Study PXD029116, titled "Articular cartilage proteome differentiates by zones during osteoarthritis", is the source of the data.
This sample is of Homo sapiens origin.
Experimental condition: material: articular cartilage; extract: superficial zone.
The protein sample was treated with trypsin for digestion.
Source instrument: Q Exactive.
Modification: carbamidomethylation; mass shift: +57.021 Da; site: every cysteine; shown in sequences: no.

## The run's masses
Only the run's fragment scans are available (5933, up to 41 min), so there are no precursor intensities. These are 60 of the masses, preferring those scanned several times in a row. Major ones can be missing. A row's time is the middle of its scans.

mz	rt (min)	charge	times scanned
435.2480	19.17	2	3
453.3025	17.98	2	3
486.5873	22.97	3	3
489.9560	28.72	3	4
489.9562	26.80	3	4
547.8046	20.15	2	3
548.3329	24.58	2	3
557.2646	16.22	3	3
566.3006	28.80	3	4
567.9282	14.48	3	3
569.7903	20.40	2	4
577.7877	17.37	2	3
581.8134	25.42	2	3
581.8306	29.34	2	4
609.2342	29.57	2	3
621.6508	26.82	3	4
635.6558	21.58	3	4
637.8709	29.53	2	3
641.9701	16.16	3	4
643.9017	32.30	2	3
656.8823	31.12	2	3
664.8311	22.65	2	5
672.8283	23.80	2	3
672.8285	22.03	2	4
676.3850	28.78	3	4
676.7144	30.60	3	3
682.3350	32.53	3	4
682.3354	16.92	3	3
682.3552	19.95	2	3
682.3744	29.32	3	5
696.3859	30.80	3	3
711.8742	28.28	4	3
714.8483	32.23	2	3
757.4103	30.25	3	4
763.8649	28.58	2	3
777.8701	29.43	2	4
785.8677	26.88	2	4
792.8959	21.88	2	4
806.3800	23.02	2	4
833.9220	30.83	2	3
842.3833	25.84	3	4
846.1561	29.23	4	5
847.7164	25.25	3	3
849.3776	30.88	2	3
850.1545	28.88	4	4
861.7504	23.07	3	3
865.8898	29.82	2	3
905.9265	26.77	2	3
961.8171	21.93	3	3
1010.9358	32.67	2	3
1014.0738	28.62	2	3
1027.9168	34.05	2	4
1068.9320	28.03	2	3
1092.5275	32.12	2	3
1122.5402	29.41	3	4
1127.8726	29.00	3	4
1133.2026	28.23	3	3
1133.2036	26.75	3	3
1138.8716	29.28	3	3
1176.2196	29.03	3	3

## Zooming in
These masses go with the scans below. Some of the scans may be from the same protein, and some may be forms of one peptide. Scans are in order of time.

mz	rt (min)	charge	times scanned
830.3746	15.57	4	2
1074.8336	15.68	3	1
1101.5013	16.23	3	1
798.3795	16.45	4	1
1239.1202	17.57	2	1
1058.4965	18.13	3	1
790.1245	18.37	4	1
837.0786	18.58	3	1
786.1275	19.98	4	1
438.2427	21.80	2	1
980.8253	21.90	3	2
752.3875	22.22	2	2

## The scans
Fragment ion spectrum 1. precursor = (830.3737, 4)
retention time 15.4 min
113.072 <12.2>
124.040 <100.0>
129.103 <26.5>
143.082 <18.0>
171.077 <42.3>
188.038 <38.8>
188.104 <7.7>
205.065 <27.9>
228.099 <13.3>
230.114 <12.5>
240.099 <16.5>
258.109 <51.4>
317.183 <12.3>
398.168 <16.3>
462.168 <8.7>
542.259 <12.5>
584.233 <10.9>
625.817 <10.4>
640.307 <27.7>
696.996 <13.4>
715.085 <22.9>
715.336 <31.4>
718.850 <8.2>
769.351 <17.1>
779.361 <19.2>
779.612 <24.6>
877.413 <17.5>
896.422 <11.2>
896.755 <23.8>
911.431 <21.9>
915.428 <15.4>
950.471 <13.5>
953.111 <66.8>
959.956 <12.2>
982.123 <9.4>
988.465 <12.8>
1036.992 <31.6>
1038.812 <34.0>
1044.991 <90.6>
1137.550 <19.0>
Annotated peaks: 950.471 y10+ | 625.817 y13++ | 718.850 y15++ | 911.431 y19++ | 959.956 y20++ | 640.307 y20+++ | 988.465 y21++ | 1044.991 y22++ | 696.996 y22+++ | 1137.550 y24++ | 877.413 y28+++ | 896.422 y29+++ | 915.428 y30+++ | 953.111 y31+++ | 982.123 y32+++ | 1038.812 y34+++ | 779.361 y34++++ | 205.065 b2+ | 462.168 b5+ | 398.168 b5-CH4SO+ | 143.082 int(P(ox)G-CO) | 171.077 int(P(ox)G) | 228.099 int(P(ox)GG) | 240.099 int(P(ox)GS-H2O) | 258.109 int(P(ox)GS) | 542.259 int(PGSDGK) | 779.612 y34++++ iso1 | 896.755 y29+++ iso1
Interpretation: GM(ox)P(ox)GSP(ox)GGPGSDGKP(ox)GPP(ox)GSQGESGRP(ox)GPP(ox)GPSGPR (0.30)
Source protein: Collagen alpha-1(III) chain (COL3A1, P02461), if the peptide is right

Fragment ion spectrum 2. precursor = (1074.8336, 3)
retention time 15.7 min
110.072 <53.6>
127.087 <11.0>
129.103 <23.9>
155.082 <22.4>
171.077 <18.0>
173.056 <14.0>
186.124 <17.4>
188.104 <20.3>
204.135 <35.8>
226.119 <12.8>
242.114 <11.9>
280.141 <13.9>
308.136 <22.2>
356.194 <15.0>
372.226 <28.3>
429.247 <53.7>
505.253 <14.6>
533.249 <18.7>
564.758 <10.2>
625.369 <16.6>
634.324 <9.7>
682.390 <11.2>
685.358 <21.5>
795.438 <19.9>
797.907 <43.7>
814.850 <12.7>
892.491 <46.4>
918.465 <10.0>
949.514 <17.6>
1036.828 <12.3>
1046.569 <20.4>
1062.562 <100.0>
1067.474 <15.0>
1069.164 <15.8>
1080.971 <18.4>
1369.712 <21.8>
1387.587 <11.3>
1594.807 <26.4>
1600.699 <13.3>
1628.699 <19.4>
Annotated peaks: 204.135 y2+ | 372.226 y4+ | 429.247 y5+ | 625.369 y7+ | 682.390 y8+ | 795.438 y9+ | 892.491 y10+ | 949.514 y11+ | 1062.562 y12+ | 1594.807 y18+ | 797.907 y18++ | 918.465 y21++ | 173.056 b2+ | 1387.587 b15+ | 1628.699 b18+ | 814.850 b18++ | 1080.971 b24++ | 129.103 y1-H2O+ | 186.124 y2-H2O+ | 1600.699 a18+ | 1069.164 prec-NH3+++ | 127.087 int(PG-CO) | 155.082 int(PG) | 171.077 int(P(ox)G) | 226.119 int(GAP) | 242.114 int(P(ox)GA) | 308.136 int(P(ox)GH) | 356.194 int(P(ox)GGK) | 533.249 int(PGAP(ox)GH) | 110.072 immonium H
Interpretation: DGSP(ox)GGKGDRGENGSP(ox)GAPGAP(ox)GHP(ox)GPP(ox)GPVGPAGK (0.30)
Source protein: Collagen alpha-1(III) chain (COL3A1, P02461), if the peptide is right

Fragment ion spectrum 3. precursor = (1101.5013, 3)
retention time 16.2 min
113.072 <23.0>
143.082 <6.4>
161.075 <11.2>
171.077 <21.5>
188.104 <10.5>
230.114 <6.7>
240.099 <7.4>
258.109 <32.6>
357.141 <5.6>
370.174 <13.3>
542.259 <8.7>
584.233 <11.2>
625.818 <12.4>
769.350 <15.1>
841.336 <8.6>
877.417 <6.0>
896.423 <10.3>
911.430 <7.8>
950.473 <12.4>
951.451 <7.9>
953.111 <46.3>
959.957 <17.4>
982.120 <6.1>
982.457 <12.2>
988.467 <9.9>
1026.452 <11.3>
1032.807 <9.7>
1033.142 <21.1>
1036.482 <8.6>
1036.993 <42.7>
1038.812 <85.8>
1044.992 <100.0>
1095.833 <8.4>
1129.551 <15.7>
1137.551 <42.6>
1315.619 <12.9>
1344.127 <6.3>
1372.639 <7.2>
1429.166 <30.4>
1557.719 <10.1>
Annotated peaks: 950.473 y10+ | 625.818 y13++ | 911.430 y19++ | 959.957 y20++ | 988.467 y21++ | 1044.992 y22++ | 1137.551 y24++ | 1315.619 y28++ | 1344.127 y29++ | 1372.639 y30++ | 1429.166 y31++ | 1557.719 y34++ | 1038.812 y34+++ | 951.451 y20-NH3++ | 1036.482 y22-NH3++ | 161.075 a2+ | 1095.833 prec-NH3+++ | 143.082 int(P(ox)G-CO) | 171.077 int(P(ox)G) | 240.099 int(P(ox)GS-H2O) | 258.109 int(P(ox)GS) | 357.141 int(PGSD) | 542.259 int(PGSDGK)
Interpretation: GMP(ox)GSP(ox)GGPGSDGKP(ox)GPP(ox)GSQGESGRP(ox)GPP(ox)GPSGPR (0.15); or GMP(ox)GSP(ox)GGP(ox)GSDGKPGPP(ox)GSQGESGRP(ox)GPP(ox)GPSGPR (0.15)
Source protein: Collagen alpha-1(III) chain (COL3A1, P02461), if the peptide is right

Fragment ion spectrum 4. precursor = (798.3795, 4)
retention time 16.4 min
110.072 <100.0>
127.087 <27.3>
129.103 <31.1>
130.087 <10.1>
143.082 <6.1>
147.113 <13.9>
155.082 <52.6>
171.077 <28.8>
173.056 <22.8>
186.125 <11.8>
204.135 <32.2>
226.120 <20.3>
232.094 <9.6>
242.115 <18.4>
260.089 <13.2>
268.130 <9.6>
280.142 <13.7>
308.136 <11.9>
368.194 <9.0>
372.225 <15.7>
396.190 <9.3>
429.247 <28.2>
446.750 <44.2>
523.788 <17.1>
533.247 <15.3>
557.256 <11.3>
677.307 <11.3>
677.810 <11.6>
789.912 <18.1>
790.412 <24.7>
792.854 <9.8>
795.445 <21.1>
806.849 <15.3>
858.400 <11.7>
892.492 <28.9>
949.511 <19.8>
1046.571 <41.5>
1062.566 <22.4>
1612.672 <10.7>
Annotated peaks: 147.113 y1+ | 204.135 y2+ | 372.225 y4+ | 429.247 y5+ | 795.445 y9+ | 892.492 y10+ | 446.750 y10++ | 949.511 y11+ | 1046.571 y12+ | 523.788 y12++ | 789.912 y18++ | 173.056 b2+ | 260.089 b3+ | 557.256 b12++ | 806.849 b18++ | 129.103 y1-H2O+ | 130.087 y1-NH3+ | 186.125 y2-H2O+ | 232.094 a3+ | 127.087 int(PG-CO) | 143.082 int(P(ox)G-CO) | 155.082 int(PG) | 171.077 int(P(ox)G) | 226.120 int(GAP) | 242.115 int(GSP) | 268.130 int(GPP(ox)) | 396.190 int(P(ox)GAPG) | 533.247 int(P(ox)GAPGH) | 110.072 immonium H | 790.412 y18++ iso1
Interpretation: DGSPGGKGDRGENGSP(ox)GAP(ox)GAPGHPGPP(ox)GPVGPAGK (0.15); or DGSPGGKGDRGENGSP(ox)GAPGAP(ox)GHPGPP(ox)GPVGPAGK (0.15)
Source protein: Collagen alpha-1(III) chain (COL3A1, P02461), if the peptide is right

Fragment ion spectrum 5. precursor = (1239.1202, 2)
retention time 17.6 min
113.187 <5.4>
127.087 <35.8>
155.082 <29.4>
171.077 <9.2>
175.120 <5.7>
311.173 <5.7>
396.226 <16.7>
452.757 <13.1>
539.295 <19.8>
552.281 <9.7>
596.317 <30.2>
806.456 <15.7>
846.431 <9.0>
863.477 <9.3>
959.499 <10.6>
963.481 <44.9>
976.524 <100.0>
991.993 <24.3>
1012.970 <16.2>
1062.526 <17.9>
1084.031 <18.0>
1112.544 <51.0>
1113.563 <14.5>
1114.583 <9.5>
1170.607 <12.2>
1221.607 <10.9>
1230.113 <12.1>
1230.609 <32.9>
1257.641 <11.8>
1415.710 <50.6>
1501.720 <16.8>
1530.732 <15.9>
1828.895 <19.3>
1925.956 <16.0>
Annotated peaks: 175.120 y1+ | 539.295 y5+ | 596.317 y6+ | 806.456 y8+ | 863.477 y9+ | 976.524 y10+ | 1170.607 y12+ | 1257.641 y13+ | 1415.710 y15+ | 1530.732 y16+ | 1828.895 y19+ | 1925.956 y20+ | 963.481 y20++ | 991.993 y21++ | 1084.031 y23++ | 1112.544 y24++ | 155.082 b2+ | 311.173 b4+ | 552.281 b7+ | 1062.526 b12+ | 1501.720 b17+ | 959.499 y10-NH3+ | 127.087 a2+ | 1230.113 prec-H2O++ | 1230.609 prec-NH3++ | 171.077 int(P(ox)G) | 396.226 int(PP(ox)GK)
Interpretation: GPVGPSGPP(ox)GKDGTSGHP(ox)GPIGPP(ox)GPR (0.65)
Source protein: Collagen alpha-1(III) chain (COL3A1, P02461), if the peptide is right

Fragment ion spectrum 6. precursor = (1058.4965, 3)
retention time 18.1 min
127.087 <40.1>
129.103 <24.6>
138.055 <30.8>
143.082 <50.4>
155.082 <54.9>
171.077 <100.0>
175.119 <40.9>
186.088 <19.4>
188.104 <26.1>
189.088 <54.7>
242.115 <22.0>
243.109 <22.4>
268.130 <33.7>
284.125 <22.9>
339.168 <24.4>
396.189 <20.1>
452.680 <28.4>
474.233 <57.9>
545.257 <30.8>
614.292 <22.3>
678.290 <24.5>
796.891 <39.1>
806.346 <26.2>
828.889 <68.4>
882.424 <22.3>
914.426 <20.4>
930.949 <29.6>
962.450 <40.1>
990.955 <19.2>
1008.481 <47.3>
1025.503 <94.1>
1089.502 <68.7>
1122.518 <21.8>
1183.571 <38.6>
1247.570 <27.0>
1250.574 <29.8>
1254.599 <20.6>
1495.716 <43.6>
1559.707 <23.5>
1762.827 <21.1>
Annotated peaks: 175.119 y1+ | 474.233 y4+ | 678.290 y6+ | 806.346 y7+ | 1089.502 y10+ | 545.257 y10++ | 1247.570 y12+ | 1559.707 y16+ | 828.889 y17++ | 962.450 y20++ | 990.955 y21++ | 186.088 b3+ | 243.109 b4+ | 1122.518 b14+ | 1250.574 b16+ | 614.292 y6-CH4SO+ | 1025.503 y10-CH4SO+ | 1183.571 y12-CH4SO+ | 1495.716 y16-CH4SO+ | 796.891 y17-CH4SO++ | 242.115 int(AGP(ox)) | 268.130 int(P(ox)GP) | 284.125 int(GP(ox)P(ox)) | 339.168 int(AGPP(ox))
Interpretation: GGAGP(ox)P(ox)GPEGGKGAAGPP(ox)GPP(ox)GAAGTP(ox)GLQGM(ox)P(ox)GER (0.15); or GGAGPP(ox)GP(ox)EGGKGAAGPP(ox)GPP(ox)GAAGTP(ox)GLQGM(ox)P(ox)GER (0.15)
Source protein: Collagen alpha-1(III) chain (COL3A1, P02461), if the peptide is right

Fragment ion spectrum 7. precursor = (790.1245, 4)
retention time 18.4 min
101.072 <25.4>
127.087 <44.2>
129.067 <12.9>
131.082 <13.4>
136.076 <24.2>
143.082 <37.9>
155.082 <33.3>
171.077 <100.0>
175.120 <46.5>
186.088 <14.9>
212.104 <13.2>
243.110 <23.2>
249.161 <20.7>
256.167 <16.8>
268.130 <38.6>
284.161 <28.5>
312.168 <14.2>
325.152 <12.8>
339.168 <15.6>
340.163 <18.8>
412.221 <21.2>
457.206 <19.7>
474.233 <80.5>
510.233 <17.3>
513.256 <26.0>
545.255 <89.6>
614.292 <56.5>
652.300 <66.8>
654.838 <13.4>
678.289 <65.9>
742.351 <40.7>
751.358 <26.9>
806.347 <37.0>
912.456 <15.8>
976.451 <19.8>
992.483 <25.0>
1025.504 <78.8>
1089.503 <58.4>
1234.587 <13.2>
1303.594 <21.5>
Annotated peaks: 175.120 y1+ | 474.233 y4+ | 678.289 y6+ | 806.347 y7+ | 976.451 y9+ | 1089.503 y10+ | 545.255 y10++ | 186.088 b3+ | 243.110 b4+ | 340.163 b5+ | 510.233 b7+ | 1234.587 b16+ | 751.358 b19++ | 457.206 y4-NH3+ | 614.292 y6-CH4SO+ | 912.456 y9-CH4SO+ | 1025.504 y10-CH4SO+ | 513.256 y10-CH4SO++ | 742.351 b19-H2O++ | 312.168 a5+ | 127.087 int(GP-CO) | 129.067 int(GA) | 143.082 int(AA) | 155.082 int(GP) | 171.077 int(P(ox)G) | 268.130 int(GPP(ox)) | 284.161 int(P(ox)GL) | 325.152 int(GPP(ox)G) | 339.168 int(AGPP(ox)) | 412.221 int(P(ox)GLQ) | 101.072 immonium Q
Interpretation: GGAGPP(ox)GPEGGKGAAGPP(ox)GPP(ox)GAAGTP(ox)GLQGM(ox)P(ox)GER (0.35)
Source protein: Collagen alpha-1(III) chain (COL3A1, P02461), if the peptide is right

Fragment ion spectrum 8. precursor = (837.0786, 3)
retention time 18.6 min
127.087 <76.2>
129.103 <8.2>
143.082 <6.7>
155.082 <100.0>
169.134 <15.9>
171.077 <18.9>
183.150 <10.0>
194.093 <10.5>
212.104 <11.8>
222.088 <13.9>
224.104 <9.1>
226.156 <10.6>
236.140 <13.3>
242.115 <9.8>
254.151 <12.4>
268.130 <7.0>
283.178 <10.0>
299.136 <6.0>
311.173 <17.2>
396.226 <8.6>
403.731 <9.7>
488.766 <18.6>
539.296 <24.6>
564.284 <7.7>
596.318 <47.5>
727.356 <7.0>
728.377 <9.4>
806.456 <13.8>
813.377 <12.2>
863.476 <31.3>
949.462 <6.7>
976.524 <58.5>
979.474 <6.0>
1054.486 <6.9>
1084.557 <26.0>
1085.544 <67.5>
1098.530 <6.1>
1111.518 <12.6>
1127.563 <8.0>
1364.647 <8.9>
Annotated peaks: 539.296 y5+ | 596.318 y6+ | 979.474 y20++ | 155.082 b2+ | 254.151 b3+ | 311.173 b4+ | 236.140 b3-H2O+ | 127.087 a2+ | 226.156 a3+ | 283.178 a4+ | 143.082 int(GP(ox)-CO) | 171.077 int(GP(ox)) | 224.104 int(GPS-H2O) | 242.115 int(GPS) | 268.130 int(GPP(ox)) | 299.136 int(GPSG)
Interpretation: GPVGPSGP(ox)P(ox)GKDGTSGHP(ox)GP(ox)IGPP(ox)GPR (0.35)
Source protein: Collagen alpha-1(III) chain (COL3A1, P02461), if the peptide is right

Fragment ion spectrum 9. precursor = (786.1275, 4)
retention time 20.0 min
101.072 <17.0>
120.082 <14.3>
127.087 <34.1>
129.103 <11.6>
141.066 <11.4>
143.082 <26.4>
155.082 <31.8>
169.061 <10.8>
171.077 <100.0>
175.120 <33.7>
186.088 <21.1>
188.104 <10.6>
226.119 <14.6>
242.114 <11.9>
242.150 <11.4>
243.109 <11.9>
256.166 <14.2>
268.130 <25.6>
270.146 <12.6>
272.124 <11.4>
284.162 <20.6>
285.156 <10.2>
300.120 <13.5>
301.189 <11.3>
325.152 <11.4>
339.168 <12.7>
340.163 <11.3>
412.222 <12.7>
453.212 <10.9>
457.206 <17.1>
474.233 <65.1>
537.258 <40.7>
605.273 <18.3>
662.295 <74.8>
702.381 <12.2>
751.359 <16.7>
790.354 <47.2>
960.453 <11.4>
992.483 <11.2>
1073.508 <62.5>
Annotated peaks: 175.120 y1+ | 474.233 y4+ | 605.273 y5+ | 662.295 y6+ | 790.354 y7+ | 960.453 y9+ | 1073.508 y10+ | 537.258 y10++ | 186.088 b3+ | 243.109 b4+ | 340.163 b5+ | 453.212 b6+ | 751.359 b19++ | 457.206 y4-NH3+ | 127.087 int(GP-CO) | 143.082 int(AA) | 155.082 int(GP) | 171.077 int(P(ox)G) | 226.119 int(AGP) | 242.150 int(LQ) | 268.130 int(GPP(ox)) | 272.124 int(GTP(ox)) | 284.162 int(P(ox)GL) | 300.120 int(P(ox)GE) | 325.152 int(GPP(ox)G) | 339.168 int(AGPP(ox)) | 412.222 int(P(ox)GLQ) | 101.072 immonium Q
Interpretation: GGAGPP(ox)GPEGGKGAAGPP(ox)GP(ox)PGAAGTP(ox)GLQGMP(ox)GER (0.15); or GGAGPP(ox)GPEGGKGAAGP(ox)PGPP(ox)GAAGTP(ox)GLQGMP(ox)GER (0.15)
Source protein: Collagen alpha-1(III) chain (COL3A1, P02461), if the peptide is right

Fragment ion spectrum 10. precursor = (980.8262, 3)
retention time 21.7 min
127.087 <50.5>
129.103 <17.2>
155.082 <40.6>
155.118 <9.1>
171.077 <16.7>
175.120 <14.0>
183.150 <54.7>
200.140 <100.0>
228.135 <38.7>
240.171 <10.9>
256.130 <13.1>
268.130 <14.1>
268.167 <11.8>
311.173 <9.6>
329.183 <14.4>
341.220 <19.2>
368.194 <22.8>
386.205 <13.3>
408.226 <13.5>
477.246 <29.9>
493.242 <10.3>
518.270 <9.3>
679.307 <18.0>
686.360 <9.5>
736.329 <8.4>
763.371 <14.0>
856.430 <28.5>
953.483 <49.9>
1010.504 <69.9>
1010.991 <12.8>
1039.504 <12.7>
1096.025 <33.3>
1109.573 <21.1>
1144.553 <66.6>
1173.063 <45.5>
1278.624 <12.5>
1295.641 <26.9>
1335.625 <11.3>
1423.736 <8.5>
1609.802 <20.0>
Annotated peaks: -
Interpretation: none found

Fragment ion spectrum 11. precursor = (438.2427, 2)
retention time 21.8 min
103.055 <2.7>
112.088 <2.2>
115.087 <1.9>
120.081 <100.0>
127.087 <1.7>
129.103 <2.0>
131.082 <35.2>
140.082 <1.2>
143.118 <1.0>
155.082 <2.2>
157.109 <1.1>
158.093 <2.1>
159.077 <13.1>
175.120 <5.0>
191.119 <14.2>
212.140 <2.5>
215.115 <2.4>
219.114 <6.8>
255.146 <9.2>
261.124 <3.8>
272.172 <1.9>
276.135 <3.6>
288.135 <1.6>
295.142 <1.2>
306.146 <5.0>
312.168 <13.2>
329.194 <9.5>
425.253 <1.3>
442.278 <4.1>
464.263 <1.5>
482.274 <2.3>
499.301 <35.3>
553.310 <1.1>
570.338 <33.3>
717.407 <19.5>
Annotated peaks: 175.120 y1+ | 272.172 y2+ | 329.194 y3+ | 442.278 y4+ | 499.301 y5+ | 570.338 y6+ | 717.407 y7+ | 159.077 b2+ | 306.146 b3+ | 157.109 y1-H2O+ | 158.093 y1-NH3+ | 255.146 y2-NH3+ | 312.168 y3-NH3+ | 425.253 y4-NH3+ | 482.274 y5-NH3+ | 553.310 y6-NH3+ | 288.135 b3-H2O+ | 131.082 a2+ | 127.087 int(GP-CO) | 155.082 int(GP) | 191.119 int(AF-CO) | 219.114 int(AF) | 276.135 int(FAG) | 112.088 immonium R-NH3 | 120.081 immonium F
Interpretation: SAFAGLGPR (0.99)
Source protein: Collagen alpha-1(II) chain (COL2A1, P02458)

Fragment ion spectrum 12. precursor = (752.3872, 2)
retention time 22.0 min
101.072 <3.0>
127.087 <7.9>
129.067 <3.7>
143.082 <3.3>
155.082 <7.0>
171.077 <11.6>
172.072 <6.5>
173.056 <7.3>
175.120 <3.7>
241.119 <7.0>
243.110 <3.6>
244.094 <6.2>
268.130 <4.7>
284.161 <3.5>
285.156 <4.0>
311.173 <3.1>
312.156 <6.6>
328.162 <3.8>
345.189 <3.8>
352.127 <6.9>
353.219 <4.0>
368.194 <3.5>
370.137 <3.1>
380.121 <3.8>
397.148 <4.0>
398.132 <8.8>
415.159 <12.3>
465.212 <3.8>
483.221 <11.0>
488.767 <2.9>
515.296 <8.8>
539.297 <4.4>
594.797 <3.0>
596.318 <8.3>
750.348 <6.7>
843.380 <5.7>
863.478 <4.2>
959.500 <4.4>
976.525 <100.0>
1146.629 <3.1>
Annotated peaks: 175.120 y1+ | 345.189 y3+ | 539.297 y5+ | 596.318 y6+ | 863.478 y9+ | 976.525 y10+ | 488.767 y10++ | 1146.629 y12+ | 173.056 b2+ | 244.094 b3+ | 415.159 b5+ | 328.162 y3-NH3+ | 959.500 y10-NH3+ | 397.148 b5-H2O+ | 398.132 b5-NH3+ | 101.072 int(GA-CO) | 127.087 int(GP-CO) | 129.067 int(GA) | 143.082 int(P(ox)G-CO) | 155.082 int(GP) | 171.077 int(P(ox)G) | 172.072 int(NG) | 243.110 int(GAN) | 268.130 int(P(ox)GP) | 284.161 int(GIP(ox)) | 285.156 int(NGI)
Interpretation: DGANGIP(ox)GPIGPPGP(ox)R (0.45); or DGANGIP(ox)GPIGPP(ox)GPR (0.30)
Source protein: Collagen alpha-1(II) chain (COL2A1, P02458), if the peptide is right

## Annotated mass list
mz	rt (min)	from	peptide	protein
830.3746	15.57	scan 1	GM(ox)P(ox)GSP(ox)GGPGSDGKP(ox)GPP(ox)GSQGESGRP(ox)GPP(ox)GPSGPR (only a guess)	COL3A1, if the peptide is right
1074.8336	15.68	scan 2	DGSP(ox)GGKGDRGENGSP(ox)GAPGAP(ox)GHP(ox)GPP(ox)GPVGPAGK (only a guess)	COL3A1, if the peptide is right
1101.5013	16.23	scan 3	GMP(ox)GSP(ox)GGPGSDGKP(ox)GPP(ox)GSQGESGRP(ox)GPP(ox)GPSGPR (only a guess)	COL3A1, if the peptide is right
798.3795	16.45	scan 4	DGSPGGKGDRGENGSP(ox)GAP(ox)GAPGHPGPP(ox)GPVGPAGK (only a guess)	COL3A1, if the peptide is right
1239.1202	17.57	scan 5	GPVGPSGPP(ox)GKDGTSGHP(ox)GPIGPP(ox)GPR (uncertain)	COL3A1, if the peptide is right
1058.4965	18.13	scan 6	GGAGP(ox)P(ox)GPEGGKGAAGPP(ox)GPP(ox)GAAGTP(ox)GLQGM(ox)P(ox)GER (only a guess)	COL3A1, if the peptide is right
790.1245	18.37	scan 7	GGAGPP(ox)GPEGGKGAAGPP(ox)GPP(ox)GAAGTP(ox)GLQGM(ox)P(ox)GER (only a guess)	COL3A1, if the peptide is right
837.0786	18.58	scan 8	GPVGPSGP(ox)P(ox)GKDGTSGHP(ox)GP(ox)IGPP(ox)GPR (only a guess)	COL3A1, if the peptide is right
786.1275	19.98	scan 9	GGAGPP(ox)GPEGGKGAAGPP(ox)GP(ox)PGAAGTP(ox)GLQGMP(ox)GER (only a guess)	COL3A1, if the peptide is right
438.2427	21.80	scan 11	SAFAGLGPR	COL2A1
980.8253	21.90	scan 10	unassigned	-
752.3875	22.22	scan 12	DGANGIP(ox)GPIGPPGP(ox)R (only a guess)	COL2A1, if the peptide is right